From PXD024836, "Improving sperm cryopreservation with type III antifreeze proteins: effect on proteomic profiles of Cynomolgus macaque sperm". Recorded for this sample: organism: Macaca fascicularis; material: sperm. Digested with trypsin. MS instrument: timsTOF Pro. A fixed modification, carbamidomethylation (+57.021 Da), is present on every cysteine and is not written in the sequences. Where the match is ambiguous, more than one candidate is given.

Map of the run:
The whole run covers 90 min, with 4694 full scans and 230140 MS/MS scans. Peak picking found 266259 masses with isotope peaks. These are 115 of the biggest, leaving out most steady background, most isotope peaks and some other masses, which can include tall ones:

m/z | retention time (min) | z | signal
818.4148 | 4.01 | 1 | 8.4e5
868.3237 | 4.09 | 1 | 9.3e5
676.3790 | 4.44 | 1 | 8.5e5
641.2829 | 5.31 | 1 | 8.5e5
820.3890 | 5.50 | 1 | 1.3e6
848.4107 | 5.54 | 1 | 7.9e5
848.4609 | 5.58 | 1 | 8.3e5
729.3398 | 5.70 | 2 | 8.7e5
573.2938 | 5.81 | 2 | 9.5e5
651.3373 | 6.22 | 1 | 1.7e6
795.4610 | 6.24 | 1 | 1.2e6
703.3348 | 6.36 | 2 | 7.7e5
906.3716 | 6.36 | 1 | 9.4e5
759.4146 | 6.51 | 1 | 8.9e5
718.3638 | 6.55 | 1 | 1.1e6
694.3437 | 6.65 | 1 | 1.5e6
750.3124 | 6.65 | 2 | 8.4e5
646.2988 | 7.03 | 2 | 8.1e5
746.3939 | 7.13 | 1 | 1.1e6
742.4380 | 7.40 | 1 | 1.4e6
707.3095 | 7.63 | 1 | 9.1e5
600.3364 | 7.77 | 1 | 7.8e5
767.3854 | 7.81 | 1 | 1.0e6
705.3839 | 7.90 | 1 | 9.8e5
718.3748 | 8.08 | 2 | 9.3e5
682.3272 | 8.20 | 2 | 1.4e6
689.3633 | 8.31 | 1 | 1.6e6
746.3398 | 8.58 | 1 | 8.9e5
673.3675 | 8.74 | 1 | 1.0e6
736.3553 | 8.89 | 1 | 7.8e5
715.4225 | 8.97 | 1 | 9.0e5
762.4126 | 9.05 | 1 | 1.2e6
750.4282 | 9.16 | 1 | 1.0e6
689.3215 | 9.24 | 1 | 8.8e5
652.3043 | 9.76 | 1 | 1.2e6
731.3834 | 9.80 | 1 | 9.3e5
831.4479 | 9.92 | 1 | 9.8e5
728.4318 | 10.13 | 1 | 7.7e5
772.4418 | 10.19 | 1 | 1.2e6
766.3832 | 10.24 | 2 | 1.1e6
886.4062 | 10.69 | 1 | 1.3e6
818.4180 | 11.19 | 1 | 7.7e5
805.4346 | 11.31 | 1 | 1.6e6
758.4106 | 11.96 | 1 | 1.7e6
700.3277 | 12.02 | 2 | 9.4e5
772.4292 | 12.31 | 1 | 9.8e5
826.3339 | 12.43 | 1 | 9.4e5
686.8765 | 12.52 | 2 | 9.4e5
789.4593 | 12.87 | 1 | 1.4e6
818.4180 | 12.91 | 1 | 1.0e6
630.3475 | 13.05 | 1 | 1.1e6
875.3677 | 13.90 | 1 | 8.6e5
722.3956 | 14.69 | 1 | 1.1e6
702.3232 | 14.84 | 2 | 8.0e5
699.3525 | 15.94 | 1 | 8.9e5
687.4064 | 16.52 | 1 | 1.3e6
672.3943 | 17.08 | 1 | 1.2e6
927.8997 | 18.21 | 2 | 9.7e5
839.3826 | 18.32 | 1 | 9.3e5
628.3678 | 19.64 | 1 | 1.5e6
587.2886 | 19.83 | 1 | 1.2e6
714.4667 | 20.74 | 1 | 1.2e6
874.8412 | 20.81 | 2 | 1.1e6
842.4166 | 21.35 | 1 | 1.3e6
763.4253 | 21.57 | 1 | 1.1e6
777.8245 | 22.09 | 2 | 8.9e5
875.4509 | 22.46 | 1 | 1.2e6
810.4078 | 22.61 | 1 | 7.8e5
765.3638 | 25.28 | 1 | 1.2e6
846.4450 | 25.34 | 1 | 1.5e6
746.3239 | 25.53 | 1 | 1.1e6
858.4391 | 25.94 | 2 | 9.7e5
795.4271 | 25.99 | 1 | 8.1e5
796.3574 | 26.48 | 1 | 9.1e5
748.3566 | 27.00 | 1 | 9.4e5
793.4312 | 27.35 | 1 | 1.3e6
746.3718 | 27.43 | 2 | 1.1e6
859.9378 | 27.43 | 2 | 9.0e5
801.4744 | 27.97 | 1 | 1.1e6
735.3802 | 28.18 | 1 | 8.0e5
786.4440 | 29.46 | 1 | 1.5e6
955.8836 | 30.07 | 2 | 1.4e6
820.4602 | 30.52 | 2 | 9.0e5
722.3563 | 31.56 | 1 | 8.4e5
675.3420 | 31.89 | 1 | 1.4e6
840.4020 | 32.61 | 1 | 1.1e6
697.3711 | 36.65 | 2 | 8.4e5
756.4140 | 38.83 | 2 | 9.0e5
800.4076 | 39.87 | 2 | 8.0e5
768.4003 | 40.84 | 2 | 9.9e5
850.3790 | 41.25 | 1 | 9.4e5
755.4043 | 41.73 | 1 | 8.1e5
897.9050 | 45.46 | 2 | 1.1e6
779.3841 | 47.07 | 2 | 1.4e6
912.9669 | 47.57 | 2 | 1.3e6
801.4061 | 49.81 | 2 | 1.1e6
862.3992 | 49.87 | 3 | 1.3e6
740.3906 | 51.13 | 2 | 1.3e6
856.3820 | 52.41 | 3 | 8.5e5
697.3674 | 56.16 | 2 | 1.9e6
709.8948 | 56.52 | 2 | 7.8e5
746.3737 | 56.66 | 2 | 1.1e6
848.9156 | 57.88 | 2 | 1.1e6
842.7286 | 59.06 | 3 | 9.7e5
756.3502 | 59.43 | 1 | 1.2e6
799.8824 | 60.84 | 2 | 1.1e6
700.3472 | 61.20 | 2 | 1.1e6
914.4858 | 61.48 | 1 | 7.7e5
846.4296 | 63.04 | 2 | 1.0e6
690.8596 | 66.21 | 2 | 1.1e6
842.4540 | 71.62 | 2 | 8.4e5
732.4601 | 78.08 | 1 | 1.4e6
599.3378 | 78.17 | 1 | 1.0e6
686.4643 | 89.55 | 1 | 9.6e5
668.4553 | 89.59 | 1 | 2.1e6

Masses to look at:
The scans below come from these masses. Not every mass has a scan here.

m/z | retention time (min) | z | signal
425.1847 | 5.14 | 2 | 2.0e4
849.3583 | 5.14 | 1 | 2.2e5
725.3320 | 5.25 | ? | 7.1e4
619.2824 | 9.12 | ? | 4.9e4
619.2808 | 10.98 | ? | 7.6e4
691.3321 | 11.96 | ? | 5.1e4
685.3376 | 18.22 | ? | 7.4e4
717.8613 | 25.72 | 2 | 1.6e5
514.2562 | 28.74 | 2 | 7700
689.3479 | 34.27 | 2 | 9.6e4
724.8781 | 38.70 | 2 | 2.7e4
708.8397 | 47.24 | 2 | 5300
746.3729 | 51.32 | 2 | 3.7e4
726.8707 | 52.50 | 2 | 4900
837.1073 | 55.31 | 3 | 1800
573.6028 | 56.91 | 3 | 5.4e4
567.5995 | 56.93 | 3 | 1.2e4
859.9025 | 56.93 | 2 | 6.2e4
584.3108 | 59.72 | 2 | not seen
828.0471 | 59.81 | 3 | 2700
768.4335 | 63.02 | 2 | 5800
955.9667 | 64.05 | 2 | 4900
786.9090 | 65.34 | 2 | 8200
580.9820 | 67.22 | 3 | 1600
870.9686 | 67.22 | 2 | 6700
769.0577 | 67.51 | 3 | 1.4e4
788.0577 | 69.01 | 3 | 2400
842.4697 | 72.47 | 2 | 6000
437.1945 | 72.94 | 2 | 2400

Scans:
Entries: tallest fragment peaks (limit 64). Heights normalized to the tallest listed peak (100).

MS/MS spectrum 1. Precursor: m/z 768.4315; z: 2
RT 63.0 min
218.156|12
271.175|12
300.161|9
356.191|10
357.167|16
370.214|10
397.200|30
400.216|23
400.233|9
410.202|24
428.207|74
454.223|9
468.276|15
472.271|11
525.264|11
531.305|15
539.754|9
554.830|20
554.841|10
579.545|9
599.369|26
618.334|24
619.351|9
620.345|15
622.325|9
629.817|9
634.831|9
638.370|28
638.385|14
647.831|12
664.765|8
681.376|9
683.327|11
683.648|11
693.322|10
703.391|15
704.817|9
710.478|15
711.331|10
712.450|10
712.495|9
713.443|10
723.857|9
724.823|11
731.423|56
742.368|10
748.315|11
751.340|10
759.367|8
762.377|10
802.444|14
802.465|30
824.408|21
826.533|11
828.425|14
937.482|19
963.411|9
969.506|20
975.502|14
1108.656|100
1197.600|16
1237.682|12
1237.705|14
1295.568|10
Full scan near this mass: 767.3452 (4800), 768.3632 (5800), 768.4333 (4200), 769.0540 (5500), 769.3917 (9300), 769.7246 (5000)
Fragment annotation: 599.369 (y5); 712.450 (y6); 1108.656 (y10); 554.830 (y10^2+); 1237.705 (y11); 619.351 (y11^2+); 428.207 (b5); 525.264 (b6); 711.331 (b8); 824.408 (b9); 937.482 (b10); 410.202 (b5-H2O); 693.322 (b8-H2O); 400.216 (a5); 683.327 (a8); 468.276 (int(LKPE)); 638.385 (int(PDAILK))
Peptide: AAGVEPDAILKPELL, moderate, 80%

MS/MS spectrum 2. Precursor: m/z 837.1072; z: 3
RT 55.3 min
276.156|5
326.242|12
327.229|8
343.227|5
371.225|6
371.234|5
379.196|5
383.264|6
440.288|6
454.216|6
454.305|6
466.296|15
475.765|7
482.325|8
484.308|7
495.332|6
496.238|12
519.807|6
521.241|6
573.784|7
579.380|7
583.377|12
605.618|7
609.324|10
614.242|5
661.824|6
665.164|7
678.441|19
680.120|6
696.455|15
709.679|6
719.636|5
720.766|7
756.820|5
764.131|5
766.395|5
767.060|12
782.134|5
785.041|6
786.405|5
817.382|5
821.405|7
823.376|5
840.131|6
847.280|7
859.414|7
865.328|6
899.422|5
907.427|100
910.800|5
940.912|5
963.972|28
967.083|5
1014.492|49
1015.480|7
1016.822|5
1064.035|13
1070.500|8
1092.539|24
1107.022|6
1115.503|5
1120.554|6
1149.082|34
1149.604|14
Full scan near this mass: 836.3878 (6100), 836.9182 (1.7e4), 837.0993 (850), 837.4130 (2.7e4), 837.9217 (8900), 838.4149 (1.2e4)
Fragment annotation: 276.156 (y2); 496.238 (y4); 609.324 (y5); 823.376 (y14^2+); 907.427 (y16^2+); 963.972 (y17^2+); 1014.492 (y18^2+); 1064.035 (y19^2+); 1092.539 (y20^2+); 1149.082 (y21^2+); 766.395 (y21^3+); 326.242 (b3); 383.264 (b4); 482.325 (b5); 583.377 (b6); 696.455 (b7); 678.441 (b7-H2O); 371.225 (int(LGVT))
Peptide: VILGVTIPADSNENHLQVIGYEK, high, 90%

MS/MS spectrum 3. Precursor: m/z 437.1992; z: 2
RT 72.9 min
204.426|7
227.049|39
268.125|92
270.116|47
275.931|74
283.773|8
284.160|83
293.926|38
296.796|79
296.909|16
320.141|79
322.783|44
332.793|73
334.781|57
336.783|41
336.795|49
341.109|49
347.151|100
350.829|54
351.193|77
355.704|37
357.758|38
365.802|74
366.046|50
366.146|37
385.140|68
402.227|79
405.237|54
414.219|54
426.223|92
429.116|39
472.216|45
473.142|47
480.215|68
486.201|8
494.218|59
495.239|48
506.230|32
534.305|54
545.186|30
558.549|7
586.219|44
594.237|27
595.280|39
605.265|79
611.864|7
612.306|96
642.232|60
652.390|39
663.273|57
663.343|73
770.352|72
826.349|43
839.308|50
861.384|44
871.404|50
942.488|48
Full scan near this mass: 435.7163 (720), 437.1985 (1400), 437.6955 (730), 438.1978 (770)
Fragment annotation: nothing assigned
Peptide: unknown

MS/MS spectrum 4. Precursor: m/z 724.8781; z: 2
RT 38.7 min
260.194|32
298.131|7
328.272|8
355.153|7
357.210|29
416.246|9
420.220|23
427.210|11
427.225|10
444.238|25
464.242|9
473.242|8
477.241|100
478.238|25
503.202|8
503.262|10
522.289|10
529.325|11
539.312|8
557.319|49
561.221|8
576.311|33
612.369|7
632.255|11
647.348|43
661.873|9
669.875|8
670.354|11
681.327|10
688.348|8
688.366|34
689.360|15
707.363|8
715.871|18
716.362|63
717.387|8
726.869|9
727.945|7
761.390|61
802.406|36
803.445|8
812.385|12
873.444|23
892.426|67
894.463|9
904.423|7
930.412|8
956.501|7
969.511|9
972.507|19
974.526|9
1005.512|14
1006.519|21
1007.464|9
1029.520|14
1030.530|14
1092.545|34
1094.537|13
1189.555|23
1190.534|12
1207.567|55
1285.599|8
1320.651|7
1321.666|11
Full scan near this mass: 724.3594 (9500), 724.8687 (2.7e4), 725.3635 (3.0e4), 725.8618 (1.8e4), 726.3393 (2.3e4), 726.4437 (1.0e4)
Fragment annotation: 260.194 (y2); 420.220 (y3); 477.241 (y4); 576.311 (y5); 647.348 (y6); 761.390 (y7); 892.426 (y8); 1005.512 (y9); 503.262 (y9^2+); 1092.545 (y10); 1207.567 (y11); 1320.651 (y12); 357.210 (b3); 444.238 (b4); 557.319 (b5); 688.366 (b6); 802.406 (b7); 873.444 (b8); 972.507 (b9); 1029.520 (b10); 1189.555 (b11); 1190.534 (y11-NH3); 427.210 (b4-NH3); 539.312 (b5-H2O); 670.354 (b6-H2O); 478.238 (b9-NH3^2+); 1285.599 (b12-NH3); 416.246 (a4); 529.325 (a5); 715.871 (p-H2O^2+); 716.362 (p-NH3^2+); 1030.530 (b10 13C); 1321.666 (y12 13C)
Peptide: KIDSLMNAVGCLK, very high, 99%

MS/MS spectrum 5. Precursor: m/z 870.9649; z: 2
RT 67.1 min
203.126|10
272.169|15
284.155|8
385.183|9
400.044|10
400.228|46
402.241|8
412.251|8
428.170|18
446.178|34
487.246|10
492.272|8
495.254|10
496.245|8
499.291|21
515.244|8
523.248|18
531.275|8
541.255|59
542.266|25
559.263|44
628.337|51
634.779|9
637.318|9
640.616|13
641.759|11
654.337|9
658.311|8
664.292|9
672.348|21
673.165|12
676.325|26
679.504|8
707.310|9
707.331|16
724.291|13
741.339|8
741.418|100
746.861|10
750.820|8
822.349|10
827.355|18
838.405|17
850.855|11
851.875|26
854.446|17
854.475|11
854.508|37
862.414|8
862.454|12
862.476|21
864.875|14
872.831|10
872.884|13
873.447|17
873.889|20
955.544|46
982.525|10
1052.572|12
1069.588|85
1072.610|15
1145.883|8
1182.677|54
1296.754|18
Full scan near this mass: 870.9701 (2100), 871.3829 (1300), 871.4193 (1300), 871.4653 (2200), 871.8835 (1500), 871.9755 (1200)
Fragment annotation: 272.169 (y2); 400.228 (y3); 499.291 (y4); 628.337 (y5); 741.418 (y6); 854.508 (y7); 955.544 (y8); 1069.588 (y9); 1182.677 (y10); 446.178 (b4); 559.263 (b5); 672.348 (b6); 1052.572 (y9-NH3); 428.170 (b4-H2O); 541.255 (b5-H2O); 654.337 (b6-H2O); 982.525 (b9-H2O); 531.275 (a5); 862.476 (p-NH3^2+)
Peptide: ETNTLINTILEVQPR, very high, 99%

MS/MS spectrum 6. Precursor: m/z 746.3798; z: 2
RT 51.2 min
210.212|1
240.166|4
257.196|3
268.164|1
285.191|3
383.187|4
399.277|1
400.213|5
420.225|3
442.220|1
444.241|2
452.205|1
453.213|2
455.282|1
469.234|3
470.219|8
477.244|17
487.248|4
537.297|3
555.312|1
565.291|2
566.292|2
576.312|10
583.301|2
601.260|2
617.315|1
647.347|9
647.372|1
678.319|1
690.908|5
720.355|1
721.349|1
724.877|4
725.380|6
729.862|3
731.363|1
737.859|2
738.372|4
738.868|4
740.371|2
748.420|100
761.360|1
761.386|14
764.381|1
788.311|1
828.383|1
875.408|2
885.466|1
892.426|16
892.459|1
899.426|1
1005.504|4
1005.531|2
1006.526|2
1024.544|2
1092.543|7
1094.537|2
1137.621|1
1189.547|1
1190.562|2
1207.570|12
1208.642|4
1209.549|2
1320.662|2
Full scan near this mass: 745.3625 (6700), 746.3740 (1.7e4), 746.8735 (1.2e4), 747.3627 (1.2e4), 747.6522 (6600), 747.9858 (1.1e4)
Fragment annotation: 420.225 (y3); 477.244 (y4); 576.312 (y5); 647.347 (y6); 761.386 (y7); 892.426 (y8); 1005.531 (y9); 1092.543 (y10); 1207.570 (y11); 1320.662 (y12); 285.191 (b2); 400.213 (b3); 487.248 (b4); 731.363 (b6); 875.408 (y8-NH3); 1189.547 (y11-H2O); 1190.562 (y11-NH3); 268.164 (b2-NH3); 383.187 (b3-NH3); 469.234 (b4-H2O); 470.219 (b4-NH3); 583.301 (b5-NH3); 828.383 (b7-NH3); 899.426 (b8-NH3); 257.196 (a2); 737.859 (p-NH3^2+); 1006.526 (y9 13C)
Peptide: K[+43.0058]IDSLMNAVGCLK, low, 50% / [+43.0058]-KIDSLMNAVGCLK, low, 40%

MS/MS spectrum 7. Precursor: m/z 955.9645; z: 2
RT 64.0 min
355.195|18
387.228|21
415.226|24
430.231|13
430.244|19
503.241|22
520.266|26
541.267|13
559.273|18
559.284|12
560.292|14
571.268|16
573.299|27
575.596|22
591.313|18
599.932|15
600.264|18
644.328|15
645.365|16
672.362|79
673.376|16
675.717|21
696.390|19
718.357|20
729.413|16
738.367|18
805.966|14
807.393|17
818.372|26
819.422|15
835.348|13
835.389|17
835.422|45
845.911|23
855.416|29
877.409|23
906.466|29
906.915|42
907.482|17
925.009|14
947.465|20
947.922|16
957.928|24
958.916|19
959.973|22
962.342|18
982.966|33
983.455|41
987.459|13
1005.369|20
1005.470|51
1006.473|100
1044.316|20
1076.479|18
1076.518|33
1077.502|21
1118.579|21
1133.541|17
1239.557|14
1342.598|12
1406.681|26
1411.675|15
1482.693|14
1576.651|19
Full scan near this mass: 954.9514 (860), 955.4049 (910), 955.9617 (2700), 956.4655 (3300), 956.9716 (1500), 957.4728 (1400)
Fragment annotation: 430.244 (y4); 1005.470 (y8); 503.241 (y8^2+); 1076.518 (y9); 1239.557 (y10); 415.226 (b4); 559.284 (b6); 672.362 (b7); 835.422 (b8); 906.466 (b9); 987.459 (y8-H2O); 541.267 (b6-H2O); 947.465 (p-NH3^2+); 573.299 (int(PAFSGL))
Peptide: VPAFSGLYAPYWEPSAR, moderate, 75%

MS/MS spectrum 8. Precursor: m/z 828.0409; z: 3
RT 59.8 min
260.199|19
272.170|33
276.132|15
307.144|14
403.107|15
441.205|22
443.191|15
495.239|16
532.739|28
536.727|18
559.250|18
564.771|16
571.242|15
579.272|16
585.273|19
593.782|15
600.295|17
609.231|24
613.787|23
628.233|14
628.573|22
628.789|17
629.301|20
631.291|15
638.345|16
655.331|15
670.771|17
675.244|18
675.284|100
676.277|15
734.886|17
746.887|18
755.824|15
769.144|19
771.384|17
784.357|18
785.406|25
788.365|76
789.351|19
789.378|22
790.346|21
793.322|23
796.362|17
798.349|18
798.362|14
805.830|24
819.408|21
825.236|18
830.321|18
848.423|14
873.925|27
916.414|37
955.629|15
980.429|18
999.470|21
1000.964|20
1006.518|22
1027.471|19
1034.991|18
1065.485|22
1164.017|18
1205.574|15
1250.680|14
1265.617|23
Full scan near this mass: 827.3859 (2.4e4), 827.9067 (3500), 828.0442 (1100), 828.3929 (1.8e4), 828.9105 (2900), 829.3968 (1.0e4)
Fragment annotation: 272.170 (y2); 675.284 (y5); 788.365 (y6); 916.414 (y7); 613.787 (y9^2+); 600.295 (b6); 628.789 (b12^2+)
Peptide: SAEQAIYHGIDAYFQLCQDPR, high, 90%

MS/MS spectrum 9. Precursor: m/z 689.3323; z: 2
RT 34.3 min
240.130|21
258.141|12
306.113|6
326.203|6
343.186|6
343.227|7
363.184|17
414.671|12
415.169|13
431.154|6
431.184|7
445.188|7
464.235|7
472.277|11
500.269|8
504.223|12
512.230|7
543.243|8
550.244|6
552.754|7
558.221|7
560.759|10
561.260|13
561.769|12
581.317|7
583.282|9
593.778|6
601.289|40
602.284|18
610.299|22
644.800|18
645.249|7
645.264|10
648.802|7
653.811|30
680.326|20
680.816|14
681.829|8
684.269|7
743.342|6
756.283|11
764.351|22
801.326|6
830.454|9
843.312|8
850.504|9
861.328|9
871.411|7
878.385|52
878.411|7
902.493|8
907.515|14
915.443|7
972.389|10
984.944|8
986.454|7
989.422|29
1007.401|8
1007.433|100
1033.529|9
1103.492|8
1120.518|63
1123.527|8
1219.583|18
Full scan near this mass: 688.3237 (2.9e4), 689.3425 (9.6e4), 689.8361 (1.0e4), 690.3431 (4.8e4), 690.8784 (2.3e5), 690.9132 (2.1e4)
Fragment annotation: 878.411 (y7); 1007.433 (y8); 504.223 (y8^2+); 1120.518 (y9); 560.759 (y9^2+); 258.141 (b2); 500.269 (b4); 431.184 (y7-NH3^2+); 989.422 (y8-H2O); 1103.492 (y9-NH3); 240.130 (b2-H2O); 550.244 (b9-NH3^2+); 343.227 (a3); 680.326 (p-H2O^2+); 680.816 (p-NH3^2+); 561.260 (y9^2+ 13C)
Peptide: KEIEEEKTEDK, high, 90%

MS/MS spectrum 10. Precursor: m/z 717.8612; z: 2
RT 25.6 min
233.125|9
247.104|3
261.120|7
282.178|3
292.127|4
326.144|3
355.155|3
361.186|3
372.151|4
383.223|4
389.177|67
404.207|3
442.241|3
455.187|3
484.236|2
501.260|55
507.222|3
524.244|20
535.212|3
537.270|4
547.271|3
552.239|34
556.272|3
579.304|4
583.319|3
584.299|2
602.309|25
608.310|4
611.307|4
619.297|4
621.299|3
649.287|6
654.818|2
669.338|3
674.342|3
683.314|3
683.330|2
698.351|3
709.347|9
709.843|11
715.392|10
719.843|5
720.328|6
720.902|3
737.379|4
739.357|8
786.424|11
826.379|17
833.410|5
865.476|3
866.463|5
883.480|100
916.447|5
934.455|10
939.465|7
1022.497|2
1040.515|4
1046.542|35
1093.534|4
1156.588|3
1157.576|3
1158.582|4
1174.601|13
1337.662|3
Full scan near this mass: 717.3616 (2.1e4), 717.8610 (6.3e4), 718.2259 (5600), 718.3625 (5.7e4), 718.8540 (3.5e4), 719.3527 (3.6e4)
Fragment annotation: 404.207 (y3); 501.260 (y4); 602.309 (y5); 715.392 (y6); 786.424 (y7); 883.480 (y8); 442.241 (y8^2+); 1046.542 (y9); 1174.601 (y10); 1337.662 (y11); 669.338 (y11^2+); 261.120 (b2); 389.177 (b3); 552.239 (b4); 649.287 (b5); 720.328 (b6); 833.410 (b7); 934.455 (b8); 484.236 (y4-NH3); 584.299 (y5-H2O); 865.476 (y8-H2O); 866.463 (y8-NH3); 1156.588 (y10-H2O); 1157.576 (y10-NH3); 372.151 (b3-NH3); 535.212 (b4-NH3); 916.447 (b8-H2O); 233.125 (a2); 361.186 (a3); 524.244 (a4); 621.299 (a5); 709.347 (p-NH3^2+); 282.178 (int(PAL)); 292.127 (int(YQ)); 355.155 (int(PEQ)); 383.223 (int(PALT)); 455.187 (int(YQY)); 709.843 (p-NH3^2+ 13C); 1158.582 (y10-NH3 13C)
Peptide: PYQYPALTPEQK, very high, 99%

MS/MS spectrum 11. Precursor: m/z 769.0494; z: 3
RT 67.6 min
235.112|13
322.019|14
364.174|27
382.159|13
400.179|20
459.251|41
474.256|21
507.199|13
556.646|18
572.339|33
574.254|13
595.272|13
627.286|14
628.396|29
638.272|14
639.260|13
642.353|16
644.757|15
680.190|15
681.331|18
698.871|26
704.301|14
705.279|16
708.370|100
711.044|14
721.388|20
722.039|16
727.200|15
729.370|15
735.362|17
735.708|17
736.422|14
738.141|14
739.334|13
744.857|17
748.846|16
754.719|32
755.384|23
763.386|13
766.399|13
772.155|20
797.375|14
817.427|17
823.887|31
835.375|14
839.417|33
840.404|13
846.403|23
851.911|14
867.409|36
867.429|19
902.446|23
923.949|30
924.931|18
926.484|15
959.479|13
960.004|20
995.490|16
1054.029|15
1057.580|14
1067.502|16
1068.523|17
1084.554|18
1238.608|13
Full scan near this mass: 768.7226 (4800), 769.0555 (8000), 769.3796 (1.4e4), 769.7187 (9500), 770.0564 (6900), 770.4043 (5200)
Fragment annotation: 474.256 (y4); 708.370 (y6); 839.417 (y7); 1238.608 (y10); 744.857 (y12^2+); 823.887 (y14^2+); 867.409 (y15^2+); 923.949 (y16^2+); 1054.029 (y18^2+); 459.251 (b4); 572.339 (b5); 817.427 (b8); 763.386 (p-NH3^3+)
Peptide: TPFLLSGTSYK[+43.0058]DLMPHDLAR, very low, 35%

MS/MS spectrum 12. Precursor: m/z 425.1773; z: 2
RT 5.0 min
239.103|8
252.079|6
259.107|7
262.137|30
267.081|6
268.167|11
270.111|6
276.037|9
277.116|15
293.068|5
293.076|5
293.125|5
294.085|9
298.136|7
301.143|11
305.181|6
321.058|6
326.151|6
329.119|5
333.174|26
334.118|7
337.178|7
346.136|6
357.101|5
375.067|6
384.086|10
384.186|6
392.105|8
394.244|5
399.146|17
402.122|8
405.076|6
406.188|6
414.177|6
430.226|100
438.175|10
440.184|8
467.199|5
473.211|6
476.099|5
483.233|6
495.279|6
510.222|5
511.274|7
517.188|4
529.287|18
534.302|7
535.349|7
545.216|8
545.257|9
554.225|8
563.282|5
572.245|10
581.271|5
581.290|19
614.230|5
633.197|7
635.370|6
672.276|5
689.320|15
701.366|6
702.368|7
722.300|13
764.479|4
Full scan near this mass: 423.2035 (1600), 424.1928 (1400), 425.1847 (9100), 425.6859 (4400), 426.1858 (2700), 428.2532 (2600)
Fragment annotation: 262.137 (y2); 333.174 (y3); 430.226 (y4); 529.287 (y5); 689.320 (y6); 517.188 (b4); 511.274 (y5-H2O); 402.122 (b3-H2O); 293.076 (a2)
Peptide: CCVPADK, high, 95%

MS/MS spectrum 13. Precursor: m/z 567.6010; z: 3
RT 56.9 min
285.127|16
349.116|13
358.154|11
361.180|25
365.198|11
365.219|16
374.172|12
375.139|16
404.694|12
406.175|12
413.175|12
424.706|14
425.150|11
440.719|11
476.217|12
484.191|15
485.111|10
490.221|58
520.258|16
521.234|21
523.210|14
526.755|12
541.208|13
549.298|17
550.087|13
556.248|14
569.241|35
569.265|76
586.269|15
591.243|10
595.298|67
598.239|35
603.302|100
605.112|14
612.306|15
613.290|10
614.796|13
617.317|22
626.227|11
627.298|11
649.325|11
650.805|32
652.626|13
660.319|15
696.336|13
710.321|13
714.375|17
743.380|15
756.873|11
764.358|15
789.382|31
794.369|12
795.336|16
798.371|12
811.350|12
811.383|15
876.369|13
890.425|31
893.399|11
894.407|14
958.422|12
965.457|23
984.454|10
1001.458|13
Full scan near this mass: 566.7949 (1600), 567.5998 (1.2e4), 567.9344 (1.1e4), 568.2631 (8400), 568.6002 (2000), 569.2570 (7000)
Fragment annotation: 361.180 (y3); 490.221 (y4); 603.302 (y5); 789.382 (y6); 890.425 (y7); 612.306 (y10^2+); 660.319 (y11-H2O^2+); 710.321 (b6-H2O); 894.407 (b8-H2O)
Peptide: DTFNHLT[-18.0106]TWLEDAR, very low, 20% / DT[-18.0106]FNHLTTWLEDAR, very low, 10% / D[-18.0106]TFNHLTTWLEDAR, very low, 5%

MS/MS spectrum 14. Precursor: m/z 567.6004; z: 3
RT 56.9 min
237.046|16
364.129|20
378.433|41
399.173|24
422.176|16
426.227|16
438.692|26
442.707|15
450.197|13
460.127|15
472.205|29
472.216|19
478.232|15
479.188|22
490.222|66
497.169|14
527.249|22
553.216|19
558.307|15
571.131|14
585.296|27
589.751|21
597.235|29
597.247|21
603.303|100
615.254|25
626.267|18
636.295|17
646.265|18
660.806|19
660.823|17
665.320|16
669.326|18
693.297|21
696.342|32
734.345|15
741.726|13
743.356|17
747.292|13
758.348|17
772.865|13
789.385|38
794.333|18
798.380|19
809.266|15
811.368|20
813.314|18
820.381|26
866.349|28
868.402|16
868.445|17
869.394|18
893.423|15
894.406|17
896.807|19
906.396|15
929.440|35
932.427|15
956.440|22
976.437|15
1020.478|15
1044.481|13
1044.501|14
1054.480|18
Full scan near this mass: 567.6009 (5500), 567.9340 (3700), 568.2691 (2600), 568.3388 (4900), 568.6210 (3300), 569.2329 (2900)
Fragment annotation: 490.222 (y4); 603.303 (y5); 789.385 (y6); 669.326 (y11^2+); 615.254 (b5); 811.368 (b7); 472.216 (y4-H2O); 585.296 (y5-H2O); 956.440 (y8-NH3); 478.232 (y8-H2O^2+); 660.823 (y11-NH3^2+); 734.345 (y12-NH3^2+); 597.247 (b5-H2O); 794.333 (b7-NH3); 894.406 (b8-H2O); 399.173 (int(FNH))
Peptide: DTFNHLT[-18.0106]TWLEDAR, very low, 20% / DTFNHLTT[-18.0106]WLEDAR, very low, 10%

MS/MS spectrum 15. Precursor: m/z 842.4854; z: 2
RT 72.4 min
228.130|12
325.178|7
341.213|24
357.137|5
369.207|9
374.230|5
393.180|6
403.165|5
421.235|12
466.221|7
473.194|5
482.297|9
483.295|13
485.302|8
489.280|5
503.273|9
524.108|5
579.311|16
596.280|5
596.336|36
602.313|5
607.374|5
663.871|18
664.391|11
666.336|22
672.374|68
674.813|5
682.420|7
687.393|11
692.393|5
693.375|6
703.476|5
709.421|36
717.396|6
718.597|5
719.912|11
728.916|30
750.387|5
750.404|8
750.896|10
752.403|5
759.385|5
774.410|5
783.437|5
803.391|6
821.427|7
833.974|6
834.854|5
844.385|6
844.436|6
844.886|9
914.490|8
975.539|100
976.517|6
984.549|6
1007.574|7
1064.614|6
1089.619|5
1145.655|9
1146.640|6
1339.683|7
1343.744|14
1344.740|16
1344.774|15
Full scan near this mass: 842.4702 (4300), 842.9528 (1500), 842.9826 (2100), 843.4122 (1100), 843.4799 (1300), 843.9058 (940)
Fragment annotation: 374.230 (y3); 503.273 (y4); 666.336 (y5); 975.539 (y8); 1145.655 (y10); 1343.744 (y12); 672.374 (y12^2+); 728.916 (y13^2+); 228.130 (b2); 341.213 (b3); 596.336 (b6); 709.421 (b7); 663.871 (y12-NH3^2+); 719.912 (y13-H2O^2+); 421.235 (b4-NH3); 579.311 (b6-NH3); 692.393 (b7-NH3); 833.974 (p-NH3^2+); 369.207 (int(LPTG)); 602.313 (int(PIVYE)); 1344.740 (y12 13C)
Peptide: LNLPTGIPIVYELNK, very high, 99%

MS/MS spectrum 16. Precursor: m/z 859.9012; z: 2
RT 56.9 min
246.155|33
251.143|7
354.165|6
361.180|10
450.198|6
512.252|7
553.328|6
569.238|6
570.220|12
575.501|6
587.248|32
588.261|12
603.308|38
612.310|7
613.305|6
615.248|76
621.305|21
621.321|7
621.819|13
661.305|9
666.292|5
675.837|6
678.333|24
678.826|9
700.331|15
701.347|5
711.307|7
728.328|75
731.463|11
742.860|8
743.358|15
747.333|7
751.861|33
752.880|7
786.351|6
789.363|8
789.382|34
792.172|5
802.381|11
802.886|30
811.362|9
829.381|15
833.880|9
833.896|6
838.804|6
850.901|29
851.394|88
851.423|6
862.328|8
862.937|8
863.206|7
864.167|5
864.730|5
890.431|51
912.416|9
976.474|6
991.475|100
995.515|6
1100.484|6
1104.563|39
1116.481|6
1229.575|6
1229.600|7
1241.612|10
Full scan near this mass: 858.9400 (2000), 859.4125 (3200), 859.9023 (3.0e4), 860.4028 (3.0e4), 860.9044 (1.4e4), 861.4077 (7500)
Fragment annotation: 246.155 (y2); 361.180 (y3); 603.308 (y5); 789.382 (y6); 890.431 (y7); 991.475 (y8); 1104.563 (y9); 1241.612 (y10); 621.321 (y10^2+); 678.333 (y11^2+); 751.861 (y12^2+); 802.381 (y13^2+); 615.248 (b5); 728.328 (b6); 829.381 (b7); 1229.600 (b10); 612.310 (y10-H2O^2+); 742.860 (y12-H2O^2+); 743.358 (y12-NH3^2+); 711.307 (b6-NH3); 811.362 (b7-H2O); 912.416 (b8-H2O); 850.901 (p-H2O^2+); 851.394 (p-NH3^2+)
Peptide: DTFNHLTTWLEDAR, very high, 99%

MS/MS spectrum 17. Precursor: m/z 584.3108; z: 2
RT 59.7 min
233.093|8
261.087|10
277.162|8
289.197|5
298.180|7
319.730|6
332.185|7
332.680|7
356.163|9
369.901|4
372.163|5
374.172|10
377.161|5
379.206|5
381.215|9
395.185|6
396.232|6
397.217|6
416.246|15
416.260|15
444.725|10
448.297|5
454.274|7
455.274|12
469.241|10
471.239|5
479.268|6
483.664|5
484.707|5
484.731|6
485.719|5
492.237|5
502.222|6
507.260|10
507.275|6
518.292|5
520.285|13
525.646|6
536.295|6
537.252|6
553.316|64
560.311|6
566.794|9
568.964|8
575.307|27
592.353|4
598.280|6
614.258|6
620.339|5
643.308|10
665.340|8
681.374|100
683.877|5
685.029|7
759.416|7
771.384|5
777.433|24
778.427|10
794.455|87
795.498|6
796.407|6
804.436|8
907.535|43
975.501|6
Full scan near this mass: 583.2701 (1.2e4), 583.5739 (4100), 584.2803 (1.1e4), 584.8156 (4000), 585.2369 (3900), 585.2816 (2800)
Fragment annotation: 416.260 (y3); 553.316 (y4); 277.162 (y4^2+); 681.374 (y5); 794.455 (y6); 907.535 (y7); 454.274 (y7^2+); 261.087 (b2); 374.172 (b3); 536.295 (y4-NH3); 332.680 (y5-NH3^2+); 777.433 (y6-NH3); 356.163 (b3-H2O); 469.241 (b4-H2O); 598.280 (b5-NH3); 975.501 (b8-H2O); 233.093 (a2); 575.307 (p-H2O^2+); 379.206 (int(LQH)); 507.260 (int(LQHQ))
Peptide: EMLLQHQIR, very high, 99%

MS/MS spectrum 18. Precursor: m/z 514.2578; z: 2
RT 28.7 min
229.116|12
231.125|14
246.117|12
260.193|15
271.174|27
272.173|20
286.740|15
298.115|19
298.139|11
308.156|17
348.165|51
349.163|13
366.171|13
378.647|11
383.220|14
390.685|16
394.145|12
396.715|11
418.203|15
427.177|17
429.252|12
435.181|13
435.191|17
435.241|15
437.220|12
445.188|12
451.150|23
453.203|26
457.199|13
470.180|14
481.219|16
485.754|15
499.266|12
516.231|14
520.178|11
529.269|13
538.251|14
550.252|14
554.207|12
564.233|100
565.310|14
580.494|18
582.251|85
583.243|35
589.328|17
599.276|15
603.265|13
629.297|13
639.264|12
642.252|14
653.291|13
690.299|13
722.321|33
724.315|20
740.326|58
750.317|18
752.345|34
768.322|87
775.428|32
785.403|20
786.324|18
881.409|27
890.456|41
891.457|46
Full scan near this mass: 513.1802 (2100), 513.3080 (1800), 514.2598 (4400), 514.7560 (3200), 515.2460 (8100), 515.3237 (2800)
Fragment annotation: 260.193 (y2); 775.428 (y6); 890.456 (y7); 366.171 (b3); 453.203 (b4); 582.251 (b5); 768.322 (b6); 881.409 (b7); 429.252 (y3-NH3); 437.220 (y7-NH3^2+); 348.165 (b3-H2O); 435.191 (b4-H2O); 564.233 (b5-H2O); 750.317 (b6-H2O); 740.326 (a6); 445.188 (int(DLSE))
Peptide: HDLSEWLK, very high, 99%

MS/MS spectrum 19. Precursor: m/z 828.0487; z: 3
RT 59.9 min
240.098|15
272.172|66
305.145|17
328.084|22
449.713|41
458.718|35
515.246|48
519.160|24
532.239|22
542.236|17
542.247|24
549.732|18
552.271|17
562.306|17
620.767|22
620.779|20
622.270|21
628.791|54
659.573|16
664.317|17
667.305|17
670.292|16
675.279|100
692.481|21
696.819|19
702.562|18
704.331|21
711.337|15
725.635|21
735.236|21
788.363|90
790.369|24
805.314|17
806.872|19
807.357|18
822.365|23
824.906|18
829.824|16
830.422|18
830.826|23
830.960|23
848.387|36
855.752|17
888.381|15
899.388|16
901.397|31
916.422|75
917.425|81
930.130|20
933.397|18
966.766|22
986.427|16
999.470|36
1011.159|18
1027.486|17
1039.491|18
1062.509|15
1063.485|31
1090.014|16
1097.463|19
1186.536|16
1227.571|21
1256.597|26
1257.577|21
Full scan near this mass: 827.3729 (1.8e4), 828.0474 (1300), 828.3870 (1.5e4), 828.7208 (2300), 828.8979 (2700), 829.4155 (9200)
Same precursor as scan 8 and at about the same time. The peaks in common include that scan's b12^2+, y2, y5, y6 and y7.
Fragment annotation: 272.172 (y2); 515.246 (y4); 675.279 (y5); 788.363 (y6); 916.422 (y7); 458.718 (y7^2+); 1063.485 (y8); 532.239 (y8^2+); 1256.597 (b12); 628.791 (b12^2+); 899.388 (y7-NH3); 449.713 (y7-H2O^2+); 933.397 (y15-NH3^2+); 1097.463 (b19-NH3^2+); 822.365 (p-NH3^3+); 917.425 (y7 13C)
Peptide: SAEQAIYHGIDAYFQLCQDPR, high, 90%

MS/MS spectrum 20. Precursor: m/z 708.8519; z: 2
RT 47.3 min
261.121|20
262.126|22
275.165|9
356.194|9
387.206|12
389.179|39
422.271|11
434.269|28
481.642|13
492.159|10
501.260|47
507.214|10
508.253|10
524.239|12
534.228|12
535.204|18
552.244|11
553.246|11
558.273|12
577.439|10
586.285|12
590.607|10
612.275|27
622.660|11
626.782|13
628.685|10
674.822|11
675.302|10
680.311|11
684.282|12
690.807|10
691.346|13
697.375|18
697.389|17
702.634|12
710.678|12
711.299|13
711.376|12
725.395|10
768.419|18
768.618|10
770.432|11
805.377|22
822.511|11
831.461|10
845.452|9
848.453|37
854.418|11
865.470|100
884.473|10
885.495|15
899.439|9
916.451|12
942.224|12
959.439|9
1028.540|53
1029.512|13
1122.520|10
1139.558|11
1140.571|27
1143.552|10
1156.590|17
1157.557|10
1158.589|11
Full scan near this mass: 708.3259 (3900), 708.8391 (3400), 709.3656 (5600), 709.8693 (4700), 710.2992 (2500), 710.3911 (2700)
Relative to scan 10, this peptide measures about 18.02 Da lighter. The peaks in common include scan 10's b2, b3, b4 and y4. Shifted by that mass: scan 10's b8 to 916.451, y6 to 697.389, y7 to 768.419, y8 to 865.470, y9 to 1028.540.
Fragment annotation: 275.165 (y2); 501.260 (y4); 697.389 (y6); 768.419 (y7); 865.470 (y8); 1028.540 (y9); 1156.590 (y10); 261.121 (b2); 389.179 (b3); 552.244 (b4); 916.451 (b8); 848.453 (y8-NH3); 1139.558 (y10-NH3); 534.228 (b4-H2O)
Peptide: PYQYPALT[-18.0106]PEQK, high, 85%

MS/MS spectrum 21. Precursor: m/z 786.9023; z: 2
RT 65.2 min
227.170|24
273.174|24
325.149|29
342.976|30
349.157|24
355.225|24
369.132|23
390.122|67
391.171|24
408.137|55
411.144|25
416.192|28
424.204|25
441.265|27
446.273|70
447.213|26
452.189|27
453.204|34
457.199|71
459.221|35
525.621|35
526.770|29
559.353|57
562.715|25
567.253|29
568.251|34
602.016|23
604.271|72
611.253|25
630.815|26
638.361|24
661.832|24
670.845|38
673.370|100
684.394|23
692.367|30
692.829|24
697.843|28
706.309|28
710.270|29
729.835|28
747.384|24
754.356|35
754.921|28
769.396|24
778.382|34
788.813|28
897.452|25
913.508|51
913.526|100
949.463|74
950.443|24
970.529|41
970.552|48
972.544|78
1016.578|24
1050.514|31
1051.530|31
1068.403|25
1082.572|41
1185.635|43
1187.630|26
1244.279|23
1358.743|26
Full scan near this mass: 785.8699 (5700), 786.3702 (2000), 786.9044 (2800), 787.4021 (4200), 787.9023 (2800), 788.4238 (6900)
Fragment annotation: 446.273 (y3); 559.353 (y4); 913.526 (y7); 970.552 (y8); 1185.635 (y10); 670.845 (y12-NH3^2+); 457.199 (b5-H2O); 778.382 (p-NH3^2+)
Peptide: NTTASQGPWALLWK, high, 90%

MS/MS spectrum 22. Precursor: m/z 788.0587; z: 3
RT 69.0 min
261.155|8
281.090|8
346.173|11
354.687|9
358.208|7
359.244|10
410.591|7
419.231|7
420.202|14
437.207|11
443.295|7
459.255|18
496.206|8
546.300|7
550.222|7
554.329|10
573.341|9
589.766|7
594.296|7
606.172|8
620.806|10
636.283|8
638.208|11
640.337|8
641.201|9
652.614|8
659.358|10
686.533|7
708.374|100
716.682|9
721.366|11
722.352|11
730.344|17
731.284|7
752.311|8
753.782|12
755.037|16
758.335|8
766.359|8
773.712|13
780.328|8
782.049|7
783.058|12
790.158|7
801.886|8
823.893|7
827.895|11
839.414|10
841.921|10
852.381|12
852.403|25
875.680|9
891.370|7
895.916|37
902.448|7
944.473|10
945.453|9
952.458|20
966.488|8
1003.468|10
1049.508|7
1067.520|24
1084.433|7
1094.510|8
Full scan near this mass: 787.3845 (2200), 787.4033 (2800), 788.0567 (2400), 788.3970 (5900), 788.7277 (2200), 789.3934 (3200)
Fragment annotation: 359.244 (y3); 708.374 (y6); 354.687 (y6^2+); 839.414 (y7); 823.893 (y13^2+); 852.403 (y14^2+); 895.916 (y15^2+); 952.458 (y16^2+); 346.173 (b3); 459.255 (b4); 1067.520 (b10); 827.895 (b14^2+); 1094.510 (b19^2+); 594.296 (y5-NH3); 1049.508 (y9-H2O); 554.329 (b5-H2O); 782.049 (p-H2O^3+); 358.208 (int(PFL))
Peptide: TPFLLSGTSYK[+100.0160]DLMPHDLAR, very low, 35%

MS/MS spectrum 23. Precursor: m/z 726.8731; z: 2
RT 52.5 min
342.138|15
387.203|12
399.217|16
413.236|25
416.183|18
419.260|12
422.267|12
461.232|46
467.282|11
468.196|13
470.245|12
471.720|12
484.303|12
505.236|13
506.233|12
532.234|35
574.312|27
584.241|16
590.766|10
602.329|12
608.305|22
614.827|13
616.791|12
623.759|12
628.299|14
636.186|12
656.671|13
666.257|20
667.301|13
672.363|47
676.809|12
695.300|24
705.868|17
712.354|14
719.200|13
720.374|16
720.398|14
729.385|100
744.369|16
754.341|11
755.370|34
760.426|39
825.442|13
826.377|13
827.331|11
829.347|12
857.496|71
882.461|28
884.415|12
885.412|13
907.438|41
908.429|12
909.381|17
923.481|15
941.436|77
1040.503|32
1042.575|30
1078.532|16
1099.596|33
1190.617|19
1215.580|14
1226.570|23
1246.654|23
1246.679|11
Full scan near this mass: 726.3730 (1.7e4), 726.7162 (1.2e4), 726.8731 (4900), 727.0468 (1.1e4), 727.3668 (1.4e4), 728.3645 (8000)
Fragment annotation: 608.305 (y5); 755.370 (y6); 884.415 (y7); 941.436 (y8); 1040.503 (y9); 1226.570 (y11); 413.236 (b4)
Peptide: LLDAVGEFGTFQR, very high, 99%

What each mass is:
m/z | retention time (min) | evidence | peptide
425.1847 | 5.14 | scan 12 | CCVPADK
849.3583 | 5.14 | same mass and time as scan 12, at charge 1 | CCVPADK
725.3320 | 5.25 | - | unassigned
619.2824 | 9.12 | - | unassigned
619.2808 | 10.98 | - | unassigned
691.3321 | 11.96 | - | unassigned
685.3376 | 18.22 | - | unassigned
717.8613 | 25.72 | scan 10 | PYQYPALTPEQK
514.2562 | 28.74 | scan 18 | HDLSEWLK
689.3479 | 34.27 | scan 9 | KEIEEEKTEDK
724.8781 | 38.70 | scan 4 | KIDSLMNAVGCLK
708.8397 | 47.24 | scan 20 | PYQYPALT[-18.0106]PEQK
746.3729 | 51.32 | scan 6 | K[+43.0058]IDSLMNAVGCLK (site uncertain)
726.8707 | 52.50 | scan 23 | LLDAVGEFGTFQR
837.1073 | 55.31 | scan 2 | VILGVTIPADSNENHLQVIGYEK
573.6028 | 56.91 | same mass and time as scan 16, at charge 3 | DTFNHLTTWLEDAR
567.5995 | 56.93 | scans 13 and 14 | DTFNHLT[-18.0106]TWLEDAR (only a guess)
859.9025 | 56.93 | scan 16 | DTFNHLTTWLEDAR
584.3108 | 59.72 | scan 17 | EMLLQHQIR
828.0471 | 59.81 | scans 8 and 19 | SAEQAIYHGIDAYFQLCQDPR
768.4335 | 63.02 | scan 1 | AAGVEPDAILKPELL (uncertain)
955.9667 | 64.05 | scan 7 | VPAFSGLYAPYWEPSAR (uncertain)
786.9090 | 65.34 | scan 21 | NTTASQGPWALLWK
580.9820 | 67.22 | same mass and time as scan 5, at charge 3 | ETNTLINTILEVQPR
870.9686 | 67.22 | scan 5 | ETNTLINTILEVQPR
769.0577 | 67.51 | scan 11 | TPFLLSGTSYK[+43.0058]DLMPHDLAR (only a guess)
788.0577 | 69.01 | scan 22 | TPFLLSGTSYK[+100.0160]DLMPHDLAR (only a guess)
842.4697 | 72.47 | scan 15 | LNLPTGIPIVYELNK
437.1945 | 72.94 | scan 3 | unassigned